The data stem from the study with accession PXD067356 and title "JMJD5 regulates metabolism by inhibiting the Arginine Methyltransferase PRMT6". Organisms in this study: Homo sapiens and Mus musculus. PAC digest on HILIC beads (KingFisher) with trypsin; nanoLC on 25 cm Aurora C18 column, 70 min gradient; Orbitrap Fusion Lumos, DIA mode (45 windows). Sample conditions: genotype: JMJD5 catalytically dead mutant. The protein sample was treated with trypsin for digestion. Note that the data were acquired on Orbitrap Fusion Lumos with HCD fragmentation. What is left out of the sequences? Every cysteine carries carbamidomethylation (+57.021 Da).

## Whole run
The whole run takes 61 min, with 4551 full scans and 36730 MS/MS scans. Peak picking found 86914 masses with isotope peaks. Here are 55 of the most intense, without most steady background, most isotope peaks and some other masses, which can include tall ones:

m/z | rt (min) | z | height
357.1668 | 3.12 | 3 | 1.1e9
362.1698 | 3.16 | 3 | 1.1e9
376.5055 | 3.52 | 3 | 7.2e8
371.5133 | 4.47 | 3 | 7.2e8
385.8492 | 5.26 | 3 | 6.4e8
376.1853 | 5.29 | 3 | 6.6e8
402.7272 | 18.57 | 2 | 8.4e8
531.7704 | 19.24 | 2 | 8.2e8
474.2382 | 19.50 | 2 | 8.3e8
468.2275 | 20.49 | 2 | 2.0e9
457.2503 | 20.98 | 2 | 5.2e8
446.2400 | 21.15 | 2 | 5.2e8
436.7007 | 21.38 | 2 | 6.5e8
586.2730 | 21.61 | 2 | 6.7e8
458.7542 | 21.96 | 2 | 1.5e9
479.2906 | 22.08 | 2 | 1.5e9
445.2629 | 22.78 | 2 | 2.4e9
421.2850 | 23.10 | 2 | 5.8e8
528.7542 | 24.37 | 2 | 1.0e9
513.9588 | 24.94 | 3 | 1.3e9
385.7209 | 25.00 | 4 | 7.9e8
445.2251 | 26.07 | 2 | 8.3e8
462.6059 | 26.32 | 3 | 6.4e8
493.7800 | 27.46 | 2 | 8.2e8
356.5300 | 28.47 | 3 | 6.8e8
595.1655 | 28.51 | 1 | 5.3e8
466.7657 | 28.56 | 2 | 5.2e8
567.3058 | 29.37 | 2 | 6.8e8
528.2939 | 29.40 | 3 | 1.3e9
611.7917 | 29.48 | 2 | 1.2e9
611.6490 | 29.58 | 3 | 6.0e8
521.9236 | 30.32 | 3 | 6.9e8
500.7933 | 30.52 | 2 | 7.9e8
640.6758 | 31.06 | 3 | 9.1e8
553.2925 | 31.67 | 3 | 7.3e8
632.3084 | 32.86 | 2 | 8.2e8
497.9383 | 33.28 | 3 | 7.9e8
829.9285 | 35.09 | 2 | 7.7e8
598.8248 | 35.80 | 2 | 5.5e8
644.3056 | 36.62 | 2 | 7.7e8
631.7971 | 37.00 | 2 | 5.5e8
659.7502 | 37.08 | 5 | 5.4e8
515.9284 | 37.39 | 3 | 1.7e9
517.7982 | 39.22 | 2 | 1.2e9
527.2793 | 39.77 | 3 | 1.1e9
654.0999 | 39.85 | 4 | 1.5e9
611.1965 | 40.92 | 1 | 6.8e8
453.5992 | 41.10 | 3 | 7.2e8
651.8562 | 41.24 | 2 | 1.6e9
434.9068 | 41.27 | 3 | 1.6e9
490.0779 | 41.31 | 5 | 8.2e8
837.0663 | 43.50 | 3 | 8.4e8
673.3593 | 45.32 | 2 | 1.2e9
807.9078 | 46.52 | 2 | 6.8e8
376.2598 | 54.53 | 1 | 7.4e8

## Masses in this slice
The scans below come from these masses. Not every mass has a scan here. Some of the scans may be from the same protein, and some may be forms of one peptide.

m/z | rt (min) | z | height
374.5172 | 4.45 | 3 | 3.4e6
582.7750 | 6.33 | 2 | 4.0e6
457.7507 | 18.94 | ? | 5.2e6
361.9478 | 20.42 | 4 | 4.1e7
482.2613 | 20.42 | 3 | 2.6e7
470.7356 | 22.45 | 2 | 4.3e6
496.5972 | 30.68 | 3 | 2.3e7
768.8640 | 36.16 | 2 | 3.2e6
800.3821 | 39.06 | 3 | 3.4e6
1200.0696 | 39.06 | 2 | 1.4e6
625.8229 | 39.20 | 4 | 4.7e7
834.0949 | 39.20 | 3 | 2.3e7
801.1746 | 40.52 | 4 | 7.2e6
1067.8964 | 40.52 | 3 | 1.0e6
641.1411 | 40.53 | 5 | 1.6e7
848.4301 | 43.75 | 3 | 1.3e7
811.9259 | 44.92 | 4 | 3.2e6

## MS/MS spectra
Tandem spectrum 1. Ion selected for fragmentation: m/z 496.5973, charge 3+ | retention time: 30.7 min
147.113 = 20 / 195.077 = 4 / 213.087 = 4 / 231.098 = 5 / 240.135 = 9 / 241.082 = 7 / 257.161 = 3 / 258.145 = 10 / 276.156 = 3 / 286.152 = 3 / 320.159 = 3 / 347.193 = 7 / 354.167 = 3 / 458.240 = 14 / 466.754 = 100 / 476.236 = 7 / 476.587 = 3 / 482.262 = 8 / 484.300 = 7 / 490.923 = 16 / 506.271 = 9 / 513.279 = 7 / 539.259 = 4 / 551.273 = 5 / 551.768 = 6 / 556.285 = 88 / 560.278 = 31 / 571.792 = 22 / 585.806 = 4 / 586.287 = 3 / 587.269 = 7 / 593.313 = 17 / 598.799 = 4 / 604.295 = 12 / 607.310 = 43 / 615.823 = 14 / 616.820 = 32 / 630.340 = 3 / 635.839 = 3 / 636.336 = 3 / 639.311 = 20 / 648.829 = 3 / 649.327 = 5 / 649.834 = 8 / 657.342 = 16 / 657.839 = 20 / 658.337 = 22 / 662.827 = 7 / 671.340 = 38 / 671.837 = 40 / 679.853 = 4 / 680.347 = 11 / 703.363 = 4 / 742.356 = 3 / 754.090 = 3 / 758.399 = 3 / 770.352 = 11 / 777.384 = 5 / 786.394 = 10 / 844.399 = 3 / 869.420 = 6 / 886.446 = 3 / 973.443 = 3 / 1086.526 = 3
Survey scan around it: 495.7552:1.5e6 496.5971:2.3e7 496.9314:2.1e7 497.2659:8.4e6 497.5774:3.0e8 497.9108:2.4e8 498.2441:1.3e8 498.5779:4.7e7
Marked peaks: y8^2 at 466.754 | b4 at 556.285 | b10^2 at 607.310 | b11^2 iso1 at 671.837 | b11^2 at 671.340 | b9^2 at 571.792 | y11-NH3^2 iso1 at 658.337 | y1 at 147.113 | y11-NH3^2 at 657.839 | y10-H2O^2 at 593.313 | y11-H2O^2 at 657.342 | precursor-NH3^3 at 490.923 | y8-NH3^2 at 458.240 | y2-NH3 at 258.145 | b8^2 at 506.271 | b11-NH3^2 at 662.827 | b10-NH3^2 at 598.799 | b4-NH3 at 539.259 | a2 at 257.161 | RE internal at 286.152
Hits:
1. [Carbamyl]-LQRDVREAMAQK: 40%
2. other: 60%
Source protein: Liprin-alpha-1 (PPFIA1, Q13136), if the peptide is right

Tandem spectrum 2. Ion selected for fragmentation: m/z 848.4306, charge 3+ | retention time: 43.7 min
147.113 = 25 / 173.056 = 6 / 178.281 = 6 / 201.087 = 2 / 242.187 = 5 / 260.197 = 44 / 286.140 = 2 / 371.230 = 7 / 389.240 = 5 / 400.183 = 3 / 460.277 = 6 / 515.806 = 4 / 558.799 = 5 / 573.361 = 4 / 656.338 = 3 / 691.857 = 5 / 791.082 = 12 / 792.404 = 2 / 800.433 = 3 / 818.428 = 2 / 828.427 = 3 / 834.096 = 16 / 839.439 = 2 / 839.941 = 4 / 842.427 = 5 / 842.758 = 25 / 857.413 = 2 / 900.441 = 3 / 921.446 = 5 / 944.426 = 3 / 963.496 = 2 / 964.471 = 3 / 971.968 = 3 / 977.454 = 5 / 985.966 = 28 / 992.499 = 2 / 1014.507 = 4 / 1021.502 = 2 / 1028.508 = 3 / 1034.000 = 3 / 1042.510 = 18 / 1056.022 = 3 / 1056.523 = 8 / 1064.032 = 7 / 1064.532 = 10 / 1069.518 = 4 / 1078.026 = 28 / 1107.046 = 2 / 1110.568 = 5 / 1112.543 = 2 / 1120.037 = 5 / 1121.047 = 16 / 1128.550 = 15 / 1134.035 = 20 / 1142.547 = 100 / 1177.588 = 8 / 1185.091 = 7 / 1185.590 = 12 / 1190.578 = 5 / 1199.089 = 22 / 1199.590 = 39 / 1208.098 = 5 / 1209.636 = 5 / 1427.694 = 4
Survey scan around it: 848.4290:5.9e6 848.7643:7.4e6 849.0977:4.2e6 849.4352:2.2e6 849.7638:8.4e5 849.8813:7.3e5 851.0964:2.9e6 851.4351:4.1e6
Marked peaks: b18^2 at 1142.547 | y2 at 260.197 | b19^2 iso1 at 1199.590 | b15^2 at 985.966 | b17^2 at 1078.026 | precursor-NH3^3 at 842.758 | y1 at 147.113 | b19^2 at 1199.089 | b18-NH3^2 at 1134.035 | b16^2 at 1042.510 | y19^3 at 791.082 | y17-NH3^2 iso1 at 1064.532 | y3-H2O at 371.230 | y17-NH3^2 at 1064.032 | y4 at 460.277 | b1 at 173.056 | y2-H2O at 242.187 | b14^2 at 921.446 | y3 at 389.240 | b19-NH3^2 at 1190.578 | y9^2 at 558.799 | b15-NH3^2 at 977.454 | precursor-H2O^3 at 842.427 | b17-NH3^2 at 1069.518 | b11 at 1427.694 | y16-NH3^2 at 1014.507 | y5 at 573.361 | b7 at 944.426 | b16-NH3^2 at 1034.000 | b3 at 400.183 | y13^2 at 800.433 | b12^2 at 792.404 | AE internal at 201.087 | b2 at 286.140
Hits:
1. [Carbamyl]-ELNVCREQLLEREEEIAELK: 90%
Source protein: Liprin-alpha-1 (PPFIA1, Q13136)

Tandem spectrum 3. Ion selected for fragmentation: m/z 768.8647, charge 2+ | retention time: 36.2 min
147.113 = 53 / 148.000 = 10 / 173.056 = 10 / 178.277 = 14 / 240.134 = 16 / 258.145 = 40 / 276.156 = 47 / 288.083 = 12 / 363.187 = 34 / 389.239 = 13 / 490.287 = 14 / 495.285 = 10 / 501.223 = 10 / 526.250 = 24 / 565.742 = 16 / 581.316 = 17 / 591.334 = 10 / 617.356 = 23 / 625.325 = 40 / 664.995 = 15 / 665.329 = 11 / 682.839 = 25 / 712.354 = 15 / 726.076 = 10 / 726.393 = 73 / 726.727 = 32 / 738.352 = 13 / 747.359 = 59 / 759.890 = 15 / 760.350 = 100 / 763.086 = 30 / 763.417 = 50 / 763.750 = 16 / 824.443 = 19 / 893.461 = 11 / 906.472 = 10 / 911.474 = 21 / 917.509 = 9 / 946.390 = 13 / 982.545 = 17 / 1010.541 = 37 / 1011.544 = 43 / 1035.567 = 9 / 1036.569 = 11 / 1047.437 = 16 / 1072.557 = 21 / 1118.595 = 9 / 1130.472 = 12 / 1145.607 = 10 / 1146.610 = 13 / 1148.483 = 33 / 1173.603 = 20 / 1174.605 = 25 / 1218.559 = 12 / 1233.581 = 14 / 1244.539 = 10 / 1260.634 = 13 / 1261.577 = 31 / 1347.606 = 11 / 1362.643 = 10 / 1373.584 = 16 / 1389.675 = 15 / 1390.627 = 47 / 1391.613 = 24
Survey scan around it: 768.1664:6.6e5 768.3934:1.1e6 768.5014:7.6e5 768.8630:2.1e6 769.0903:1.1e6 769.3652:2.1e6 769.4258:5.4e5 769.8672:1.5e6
Marked peaks: precursor-NH3^2 at 760.350 | y1 at 147.113 | y2 at 276.156 | b11 at 1390.627 | y2-H2O at 258.145 | y10^2 at 625.325 | b9 at 1148.483 | b10 at 1261.577 | y11^2 at 682.839 | b8 at 1047.437 | b11-NH3 at 1373.584 | b9-H2O^2 at 565.742 | y4 at 490.287 | a10 at 1233.581 | b7 at 946.390 | y3 at 389.239 | b9-H2O at 1130.472 | b2 at 288.083 | y5 at 591.334 | b1 at 173.056 | y8^2 at 495.285 | b10-NH3 at 1244.539 | y9 at 1118.595
Hits:
1. [Carbamyl]-EDMEERITTLEK: 90%
Source protein: Liprin-alpha-1 (PPFIA1, Q13136) (or a close relative)

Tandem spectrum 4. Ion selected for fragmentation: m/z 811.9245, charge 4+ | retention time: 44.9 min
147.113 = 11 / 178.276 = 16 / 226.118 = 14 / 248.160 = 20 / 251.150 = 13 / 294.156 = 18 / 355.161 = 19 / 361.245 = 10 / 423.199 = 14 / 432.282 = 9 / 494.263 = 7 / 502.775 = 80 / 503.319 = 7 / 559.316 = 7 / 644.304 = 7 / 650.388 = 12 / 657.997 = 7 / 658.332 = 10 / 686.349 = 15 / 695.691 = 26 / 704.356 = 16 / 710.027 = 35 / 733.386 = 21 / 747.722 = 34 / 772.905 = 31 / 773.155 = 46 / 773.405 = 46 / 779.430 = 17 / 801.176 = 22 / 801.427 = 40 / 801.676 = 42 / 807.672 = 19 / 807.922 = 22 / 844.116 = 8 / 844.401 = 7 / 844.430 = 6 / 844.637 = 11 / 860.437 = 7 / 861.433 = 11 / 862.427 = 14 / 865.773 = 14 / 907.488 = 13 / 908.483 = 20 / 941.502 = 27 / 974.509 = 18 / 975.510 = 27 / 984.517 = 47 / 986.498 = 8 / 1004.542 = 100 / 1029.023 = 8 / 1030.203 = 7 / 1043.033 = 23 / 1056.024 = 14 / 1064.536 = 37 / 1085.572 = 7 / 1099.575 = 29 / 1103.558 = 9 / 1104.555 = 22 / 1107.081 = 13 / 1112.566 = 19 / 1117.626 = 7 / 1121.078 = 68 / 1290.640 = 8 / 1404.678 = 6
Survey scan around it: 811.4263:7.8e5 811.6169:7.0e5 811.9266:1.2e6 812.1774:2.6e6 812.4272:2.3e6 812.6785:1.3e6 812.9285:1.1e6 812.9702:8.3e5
Marked peaks: y9 at 1004.542 | y9^2 at 502.775 | b19^2 at 1121.078 | y26^3 at 984.517 | y27^4 iso2 at 773.405 | y27^4 iso1 at 773.155 | b18^2 at 1064.536 | b18^3 at 710.027 | b19^3 at 747.722 | y27^4 at 772.905 | y25^3 at 941.502 | precursor-NH3^4 iso1 at 807.922 | y2 at 248.160 | y24^3 at 908.483 | b19-NH3^2 at 1112.566 | precursor-NH3^4 at 807.672 | PQE internal at 355.161 | b2 at 294.156 | y7 at 779.430 | b17^3 at 686.349 | b22^3 at 865.773 | PQ internal at 226.118 | b18-NH3^2 at 1056.024 | b3 at 423.199 | y8 at 907.488 | y6 at 650.388 | y1 at 147.113 | y3 at 361.245 | y4 at 432.282 | b17^2 at 1029.023 | y9-NH3^2 at 494.263 | PQEFAA internal at 644.304 | y27^3 at 1030.203 | y10 at 1117.626 | y10^2 at 559.316 | y5 at 503.319
Hits:
1. [Carbamyl]-LHEVGHERDSLQRQLNTALPQEFAALTK: 80%
2. other: 20%
Source protein: Liprin-alpha-1 (PPFIA1, Q13136), if the peptide is right

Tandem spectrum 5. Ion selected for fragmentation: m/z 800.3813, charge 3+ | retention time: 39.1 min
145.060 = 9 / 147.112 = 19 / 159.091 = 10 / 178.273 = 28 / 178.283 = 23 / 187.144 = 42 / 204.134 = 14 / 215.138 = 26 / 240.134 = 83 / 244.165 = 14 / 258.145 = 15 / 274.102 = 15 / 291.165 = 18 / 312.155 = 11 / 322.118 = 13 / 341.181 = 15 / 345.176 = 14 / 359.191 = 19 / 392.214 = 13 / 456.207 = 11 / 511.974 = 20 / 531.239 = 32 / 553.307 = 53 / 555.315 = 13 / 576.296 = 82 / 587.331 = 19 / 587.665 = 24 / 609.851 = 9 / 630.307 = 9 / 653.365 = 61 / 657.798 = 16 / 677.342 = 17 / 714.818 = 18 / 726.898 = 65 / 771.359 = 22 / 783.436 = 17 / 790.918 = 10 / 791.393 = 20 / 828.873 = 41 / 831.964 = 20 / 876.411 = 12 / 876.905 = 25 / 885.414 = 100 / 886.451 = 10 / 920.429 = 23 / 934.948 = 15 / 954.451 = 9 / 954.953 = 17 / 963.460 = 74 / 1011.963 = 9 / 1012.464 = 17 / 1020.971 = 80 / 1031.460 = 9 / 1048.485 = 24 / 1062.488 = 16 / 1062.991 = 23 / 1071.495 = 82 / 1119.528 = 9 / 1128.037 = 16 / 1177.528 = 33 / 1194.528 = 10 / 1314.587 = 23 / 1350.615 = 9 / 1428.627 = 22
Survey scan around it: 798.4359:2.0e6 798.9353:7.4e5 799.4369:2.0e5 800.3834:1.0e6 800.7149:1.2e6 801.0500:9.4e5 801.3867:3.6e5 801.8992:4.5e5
Marked peaks: y16^2 at 885.414 | b2-H2O at 240.134 | y6 at 576.296 | y20^2 at 1071.495 | y19^2 at 1020.971 | y18^2 at 963.460 | LT-CO internal at 187.144 | y15^2 at 828.873 | y11 at 1177.528 | b5 at 531.239 | LT internal at 215.138 | y16-NH3^2 at 876.905 | y10 at 1048.485 | y12 at 1314.587 | y20-NH3^2 at 1062.991 | y9 at 920.429 | y13 at 1428.627 | y14^2 at 771.359 | y8 at 791.393 | b3 at 359.191 | y1 at 147.112 | y13^2 at 714.818 | y3 at 291.165 | y7 at 677.342 | y19-NH3^2 at 1012.464 | y18-NH3^2 at 954.953 | y21^2 at 1128.037 | y20-H2O^2 at 1062.488 | y12^2 at 657.798 | b3-H2O at 341.181 | TDG internal at 274.102 | b2 at 258.145 | y17^2 at 934.948 | y2 at 204.134 | y4 at 392.214 | y16-H2O^2 at 876.411 | b4-H2O at 456.207 | y19-H2O^2 at 1011.963 | b6 at 630.307 | y21-NH3^2 at 1119.528 | y18-H2O^2 at 954.451 | b1 at 145.060 | y10-NH3 at 1031.460
Hits:
1. [Carbamyl]-TLTDGVLDINHEQENTPSTSGK: 85%
2. other: 15%
Source protein: Liprin-alpha-1 (PPFIA1, Q13136)

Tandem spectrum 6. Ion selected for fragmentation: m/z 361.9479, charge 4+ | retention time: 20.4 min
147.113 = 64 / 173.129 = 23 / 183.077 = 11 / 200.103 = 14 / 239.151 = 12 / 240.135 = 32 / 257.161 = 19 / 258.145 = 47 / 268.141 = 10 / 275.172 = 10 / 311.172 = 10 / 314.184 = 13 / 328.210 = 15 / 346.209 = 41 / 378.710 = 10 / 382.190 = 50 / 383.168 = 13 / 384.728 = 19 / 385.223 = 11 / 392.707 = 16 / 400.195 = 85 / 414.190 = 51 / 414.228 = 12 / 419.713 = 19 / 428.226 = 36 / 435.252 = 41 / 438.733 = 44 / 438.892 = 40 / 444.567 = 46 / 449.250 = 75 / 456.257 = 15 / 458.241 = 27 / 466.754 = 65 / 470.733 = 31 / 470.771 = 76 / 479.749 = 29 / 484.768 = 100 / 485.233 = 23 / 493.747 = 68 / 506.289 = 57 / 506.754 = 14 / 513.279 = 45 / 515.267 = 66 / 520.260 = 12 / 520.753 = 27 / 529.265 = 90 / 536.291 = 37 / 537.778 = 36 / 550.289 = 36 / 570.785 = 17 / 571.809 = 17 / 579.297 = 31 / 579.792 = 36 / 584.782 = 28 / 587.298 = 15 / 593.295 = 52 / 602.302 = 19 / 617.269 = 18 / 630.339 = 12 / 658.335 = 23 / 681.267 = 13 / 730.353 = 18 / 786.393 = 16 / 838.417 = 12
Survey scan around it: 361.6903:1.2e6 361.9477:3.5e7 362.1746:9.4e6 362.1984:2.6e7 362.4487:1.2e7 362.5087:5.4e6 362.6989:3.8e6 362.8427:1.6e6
Marked peaks: b8^2 at 484.768 | QRD internal at 400.195 | b7^2 at 449.250 | y9-H2O^2 at 515.267 | y8^2 at 466.754 | y1 at 147.113 | y2-NH3 at 258.145 | y11^3 at 444.567 | b4 at 513.279 | y3 at 346.209 | b9^2 at 550.289 | y8-NH3^2 at 458.241 | y2-H2O at 257.161 | b6^2 at 384.728 | VREA internal at 456.257 | VRE internal at 385.223 | y2 at 275.172
Hits:
1. LQRDVREAMAQK: 99%
Source protein: Liprin-alpha-1 (PPFIA1, Q13136)

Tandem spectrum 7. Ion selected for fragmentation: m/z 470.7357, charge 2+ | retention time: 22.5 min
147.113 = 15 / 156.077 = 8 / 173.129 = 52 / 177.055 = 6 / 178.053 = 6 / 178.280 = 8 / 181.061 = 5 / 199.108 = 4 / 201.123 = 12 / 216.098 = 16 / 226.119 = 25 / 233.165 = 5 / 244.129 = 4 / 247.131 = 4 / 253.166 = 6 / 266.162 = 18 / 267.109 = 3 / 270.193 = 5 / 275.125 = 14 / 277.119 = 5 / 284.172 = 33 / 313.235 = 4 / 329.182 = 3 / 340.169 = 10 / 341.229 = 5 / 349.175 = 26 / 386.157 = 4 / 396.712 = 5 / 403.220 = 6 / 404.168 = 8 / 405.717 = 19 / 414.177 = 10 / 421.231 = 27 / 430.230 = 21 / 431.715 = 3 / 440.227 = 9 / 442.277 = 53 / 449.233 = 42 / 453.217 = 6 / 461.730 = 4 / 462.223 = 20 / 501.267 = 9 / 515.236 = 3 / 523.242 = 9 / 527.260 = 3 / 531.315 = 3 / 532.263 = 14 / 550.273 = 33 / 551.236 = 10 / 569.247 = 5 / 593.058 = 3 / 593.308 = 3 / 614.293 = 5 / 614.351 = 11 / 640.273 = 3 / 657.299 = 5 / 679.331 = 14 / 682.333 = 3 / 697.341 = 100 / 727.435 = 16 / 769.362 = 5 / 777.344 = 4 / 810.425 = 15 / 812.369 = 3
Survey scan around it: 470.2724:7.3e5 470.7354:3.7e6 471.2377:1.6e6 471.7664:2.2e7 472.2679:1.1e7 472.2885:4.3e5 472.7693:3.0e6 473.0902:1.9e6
Marked peaks: y5 at 697.341 | y4 at 550.273 | y2 at 284.172 | y3 at 421.231 | y5^2 at 349.175 | b2-H2O at 226.119 | precursor-NH3^2 at 462.223 | y6^2 at 405.717 | y2-H2O at 266.162 | y1 at 147.113 | y6 at 810.425 | y5-H2O at 679.331 | HH internal at 275.125 | y4-H2O at 532.263 | FEH internal at 414.177 | FEHH internal at 551.236 | y5-H2O^2 at 340.169 | EHH internal at 404.168 | y3-H2O at 403.220 | y6-H2O^2 at 396.712 | b5 at 657.299 | FE internal at 277.119 | precursor-H2O^2 at 461.730 | b2 at 244.129 | HH-CO internal at 247.131 | EHH-H2O internal at 386.157 | EH internal at 267.109 | LFEH internal at 527.260
Hits:
1. [Carbamyl]-SLFEHHK: 90%
Source protein: Liprin-alpha-1 (PPFIA1, Q13136) (or a close relative)

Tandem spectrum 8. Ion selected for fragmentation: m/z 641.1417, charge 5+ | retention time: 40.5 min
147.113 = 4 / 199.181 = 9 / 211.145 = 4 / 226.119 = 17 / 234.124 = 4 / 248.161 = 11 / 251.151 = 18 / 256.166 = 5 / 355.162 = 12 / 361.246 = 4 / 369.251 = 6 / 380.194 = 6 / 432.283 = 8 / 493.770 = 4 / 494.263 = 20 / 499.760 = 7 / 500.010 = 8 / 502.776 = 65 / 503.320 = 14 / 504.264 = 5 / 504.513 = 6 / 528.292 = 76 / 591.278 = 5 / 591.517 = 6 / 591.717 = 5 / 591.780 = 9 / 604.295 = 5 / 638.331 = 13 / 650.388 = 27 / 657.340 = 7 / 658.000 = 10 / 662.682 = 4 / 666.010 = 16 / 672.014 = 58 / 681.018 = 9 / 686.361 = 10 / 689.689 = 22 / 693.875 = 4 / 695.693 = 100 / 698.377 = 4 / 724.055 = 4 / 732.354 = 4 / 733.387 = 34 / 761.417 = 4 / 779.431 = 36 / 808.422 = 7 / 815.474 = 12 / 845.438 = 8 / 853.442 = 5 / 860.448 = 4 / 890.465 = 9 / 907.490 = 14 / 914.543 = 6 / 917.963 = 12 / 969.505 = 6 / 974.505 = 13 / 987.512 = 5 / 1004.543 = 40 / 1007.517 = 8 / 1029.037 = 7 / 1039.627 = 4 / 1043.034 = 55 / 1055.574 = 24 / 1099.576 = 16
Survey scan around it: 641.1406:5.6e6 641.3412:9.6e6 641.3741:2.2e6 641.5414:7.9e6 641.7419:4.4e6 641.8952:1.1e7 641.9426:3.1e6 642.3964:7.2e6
Marked peaks: b18^3 at 695.693 | y9^2 at 502.776 | b17^3 at 672.014 | b18^2 at 1043.034 | y9 at 1004.543 | y7 at 779.431 | b19^3 at 733.387 | y6 at 650.388 | y9-NH3^2 at 494.263 | b2 at 251.151 | PQ internal at 226.119 | b19^2 at 1099.576 | y8 at 907.490 | y5 at 503.320 | b16^3 at 638.331 | PQE internal at 355.162 | y2 at 248.161 | y8-NH3 at 890.465 | y4 at 432.283 | b17^2 at 1007.517 | b21^3 at 808.422 | b3 at 380.194 | AAL internal at 256.166 | y9-NH3 at 987.512 | y3 at 361.246 | y9-H2O^2 at 493.770 | y7-H2O at 761.417 | y13-NH3^2 at 693.875 | LP internal at 211.145 | y1 at 147.113
Hits:
1. LHEVGHERDSLQRQLNTALPQEFAALTK: 99%
Source protein: Liprin-alpha-1 (PPFIA1, Q13136)

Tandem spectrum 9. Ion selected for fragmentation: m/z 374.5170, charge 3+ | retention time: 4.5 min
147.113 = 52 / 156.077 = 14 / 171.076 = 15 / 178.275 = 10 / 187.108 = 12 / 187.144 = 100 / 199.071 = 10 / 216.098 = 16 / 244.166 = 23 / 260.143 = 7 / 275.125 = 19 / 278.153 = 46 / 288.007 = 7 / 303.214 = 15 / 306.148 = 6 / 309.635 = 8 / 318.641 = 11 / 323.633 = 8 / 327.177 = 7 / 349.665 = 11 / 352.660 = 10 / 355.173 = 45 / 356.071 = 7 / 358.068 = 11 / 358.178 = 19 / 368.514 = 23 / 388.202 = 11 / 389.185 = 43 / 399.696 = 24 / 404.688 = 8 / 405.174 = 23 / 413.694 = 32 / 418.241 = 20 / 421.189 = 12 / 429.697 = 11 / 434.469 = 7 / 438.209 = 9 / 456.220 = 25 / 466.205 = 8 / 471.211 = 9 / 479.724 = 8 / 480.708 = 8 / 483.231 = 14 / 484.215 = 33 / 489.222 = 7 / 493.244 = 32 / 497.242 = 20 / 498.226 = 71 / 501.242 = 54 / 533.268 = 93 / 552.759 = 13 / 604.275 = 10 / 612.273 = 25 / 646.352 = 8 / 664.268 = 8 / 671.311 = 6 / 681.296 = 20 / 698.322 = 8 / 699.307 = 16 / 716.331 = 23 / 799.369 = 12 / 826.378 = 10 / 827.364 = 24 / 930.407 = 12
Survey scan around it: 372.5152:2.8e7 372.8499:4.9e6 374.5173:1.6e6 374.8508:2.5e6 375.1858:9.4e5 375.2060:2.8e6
Marked peaks: b4 at 501.242 | y1 at 147.113 | y2 at 278.153 | b3-NH3 at 355.173 | y3-NH3 at 389.185 | b4-NH3 at 484.215 | b7-H2O^2 at 413.694 | y4 at 493.244 | b5-NH3 at 612.273 | b7-NH3 at 827.364 | precursor-H2O^3 at 368.514 | b6 at 716.331 | y8^2 at 497.242 | b2 at 216.098 | b6-NH3 at 699.307 | b4-H2O at 483.231 | b6-H2O^2 at 349.665 | y3-H2O at 388.202 | b2-NH3 at 199.071 | y5-NH3 at 604.275 | b7-H2O at 826.378 | b6-H2O at 698.322 | y2-H2O at 260.143 | b5-H2O^2 at 306.148
Hits:
1. QSREQSQMK: 99%
Source protein: Liprin-alpha-1 (PPFIA1, Q13136)

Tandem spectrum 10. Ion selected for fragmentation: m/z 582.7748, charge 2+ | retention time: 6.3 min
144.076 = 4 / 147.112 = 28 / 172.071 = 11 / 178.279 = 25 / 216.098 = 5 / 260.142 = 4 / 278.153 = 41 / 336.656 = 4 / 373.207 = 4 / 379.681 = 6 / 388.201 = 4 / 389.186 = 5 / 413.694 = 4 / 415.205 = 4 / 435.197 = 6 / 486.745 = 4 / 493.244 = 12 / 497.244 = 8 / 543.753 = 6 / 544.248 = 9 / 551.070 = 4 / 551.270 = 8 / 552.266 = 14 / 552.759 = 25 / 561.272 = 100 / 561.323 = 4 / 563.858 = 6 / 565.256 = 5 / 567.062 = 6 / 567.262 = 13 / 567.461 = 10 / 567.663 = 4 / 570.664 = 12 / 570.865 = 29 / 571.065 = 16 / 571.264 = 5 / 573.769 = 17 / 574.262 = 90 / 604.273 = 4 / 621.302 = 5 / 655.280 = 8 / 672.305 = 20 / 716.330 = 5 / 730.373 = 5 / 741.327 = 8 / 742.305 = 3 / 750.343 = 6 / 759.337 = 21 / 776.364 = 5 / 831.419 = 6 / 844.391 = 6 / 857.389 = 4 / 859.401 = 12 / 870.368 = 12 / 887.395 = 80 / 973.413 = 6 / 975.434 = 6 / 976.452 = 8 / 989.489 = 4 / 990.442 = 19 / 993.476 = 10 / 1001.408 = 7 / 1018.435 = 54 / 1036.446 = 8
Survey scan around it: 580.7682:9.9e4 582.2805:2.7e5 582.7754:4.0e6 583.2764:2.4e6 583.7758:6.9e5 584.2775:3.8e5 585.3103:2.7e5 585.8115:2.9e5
Relative to scan 9, the neutral mass is about 43.01 Da heavier. The peaks in common include that scan's y1, y2, y4 and y8^2. Shifted by that mass: that scan's b4 to 544.248, b6 to 759.337.
Marked peaks: precursor-NH3^2 at 574.262 | b7 at 887.395 | b8 at 1018.435 | y2 at 278.153 | y1 at 147.112 | b6 at 759.337 | b5 at 672.305 | a8 at 990.442 | precursor-H2O^2 at 573.769 | a7 at 859.401 | y4 at 493.244 | b7-NH3 at 870.368 | b1 at 172.071 | y8 at 993.476 | b4 at 544.248 | b5-NH3 at 655.280 | b6-H2O at 741.327 | y8-NH3 at 976.452 | y8^2 at 497.244 | b8-NH3 at 1001.408 | b7-H2O^2 at 435.197 | y6 at 750.343 | y5 at 621.302 | y3-NH3 at 389.186 | QS internal at 216.098 | y2-H2O at 260.142 | a1 at 144.076 | y5-NH3 at 604.273 | b3 at 415.205 | y3-H2O at 388.201 | b5^2 at 336.656 | b6-NH3 at 742.305
Hits:
1. [Carbamyl]-QSREQSQMK: 90%
Source protein: Liprin-alpha-1 (PPFIA1, Q13136)

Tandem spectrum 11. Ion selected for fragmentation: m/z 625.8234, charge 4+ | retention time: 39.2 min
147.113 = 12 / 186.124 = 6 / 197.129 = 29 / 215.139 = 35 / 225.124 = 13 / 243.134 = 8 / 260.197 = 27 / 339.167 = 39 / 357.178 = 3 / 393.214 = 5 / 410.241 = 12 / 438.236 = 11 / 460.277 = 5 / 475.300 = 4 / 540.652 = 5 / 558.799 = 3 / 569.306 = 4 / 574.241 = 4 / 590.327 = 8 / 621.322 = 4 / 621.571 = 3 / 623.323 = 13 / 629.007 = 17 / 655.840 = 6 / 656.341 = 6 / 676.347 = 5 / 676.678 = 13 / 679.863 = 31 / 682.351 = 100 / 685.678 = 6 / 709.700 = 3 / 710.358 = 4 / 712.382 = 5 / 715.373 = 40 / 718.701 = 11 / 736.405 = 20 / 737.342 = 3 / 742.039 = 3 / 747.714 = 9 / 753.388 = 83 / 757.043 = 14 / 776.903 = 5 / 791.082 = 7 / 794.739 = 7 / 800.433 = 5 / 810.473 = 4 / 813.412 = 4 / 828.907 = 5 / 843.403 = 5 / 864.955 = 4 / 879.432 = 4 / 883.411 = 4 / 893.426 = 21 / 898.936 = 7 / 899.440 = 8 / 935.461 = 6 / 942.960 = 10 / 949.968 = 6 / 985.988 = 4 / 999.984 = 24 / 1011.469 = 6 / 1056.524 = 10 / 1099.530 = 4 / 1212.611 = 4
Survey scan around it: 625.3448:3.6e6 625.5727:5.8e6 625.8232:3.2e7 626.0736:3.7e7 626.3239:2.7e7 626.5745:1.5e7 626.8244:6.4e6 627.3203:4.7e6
Compared with scan 2, this peptide measures about 43.01 Da lighter. The peaks in common include scan 2's y1, y2, y4, y9^2, y13^2 and y19^3. Shifted by that mass, divided by the ion's charge: scan 2's b2 to 243.134, b3 to 357.178, b17^2 to 1056.524.
Marked peaks: y16^3 at 682.351 | y18^3 at 753.388 | y17^3 at 715.373 | b3-H2O at 339.167 | a2 at 215.139 | y11^2 at 679.863 | y2 at 260.197 | y12^2 at 736.405 | y15^3 at 629.007 | b2-H2O at 225.124 | y10^2 at 623.323 | y1 at 147.113 | b4-H2O at 438.236 | b17^2 at 1056.524 | b2 at 243.134 | y19^3 at 791.082 | b8-H2O at 1011.469 | y13^2 at 800.433 | y4 at 460.277 | b7-H2O at 883.411 | CREQ internal at 574.241 | y14^2 at 864.955 | precursor-H2O^4 at 621.322 | b3 at 357.178 | precursor-NH3^4 at 621.571 | y9^2 at 558.799
Hits:
1. ELNVCREQLLEREEEIAELK: 99%
Source protein: Liprin-alpha-1 (PPFIA1, Q13136)

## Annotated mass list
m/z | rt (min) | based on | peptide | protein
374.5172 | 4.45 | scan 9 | QSREQSQMK | PPFIA1
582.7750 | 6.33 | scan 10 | [Carbamyl]-QSREQSQMK | PPFIA1
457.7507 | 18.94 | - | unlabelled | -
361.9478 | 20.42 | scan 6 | LQRDVREAMAQK | PPFIA1
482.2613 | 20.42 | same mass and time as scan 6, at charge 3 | LQRDVREAMAQK | PPFIA1
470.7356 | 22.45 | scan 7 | [Carbamyl]-SLFEHHK | PPFIA1 (or a close relative)
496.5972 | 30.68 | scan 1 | [Carbamyl]-LQRDVREAMAQK (only a guess) | PPFIA1, if the peptide is right
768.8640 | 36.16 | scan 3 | [Carbamyl]-EDMEERITTLEK | PPFIA1 (or a close relative)
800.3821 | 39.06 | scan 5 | [Carbamyl]-TLTDGVLDINHEQENTPSTSGK | PPFIA1
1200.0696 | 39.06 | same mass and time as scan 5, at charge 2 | [Carbamyl]-TLTDGVLDINHEQENTPSTSGK | PPFIA1
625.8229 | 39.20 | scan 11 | ELNVCREQLLEREEEIAELK | PPFIA1
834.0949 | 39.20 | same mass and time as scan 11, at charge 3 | ELNVCREQLLEREEEIAELK | PPFIA1
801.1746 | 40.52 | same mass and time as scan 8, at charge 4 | LHEVGHERDSLQRQLNTALPQEFAALTK | PPFIA1
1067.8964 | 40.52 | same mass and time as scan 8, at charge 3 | LHEVGHERDSLQRQLNTALPQEFAALTK | PPFIA1
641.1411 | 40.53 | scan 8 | LHEVGHERDSLQRQLNTALPQEFAALTK | PPFIA1
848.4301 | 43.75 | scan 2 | [Carbamyl]-ELNVCREQLLEREEEIAELK | PPFIA1
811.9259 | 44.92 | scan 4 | [Carbamyl]-LHEVGHERDSLQRQLNTALPQEFAALTK (uncertain) | PPFIA1, if the peptide is right

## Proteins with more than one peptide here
- Scans 2, 3, 5, 6, 7, 8, 9, 10 and 11: 7 peptides of Liprin-alpha-1 (PPFIA1, Q13136). These scans cover residues 68-115, 166-172, 215-236, 262-270 and 304-327 of its 1202 residues. 2 of the peptides could also come from a close relative. Scans 1 and 4 may belong here too.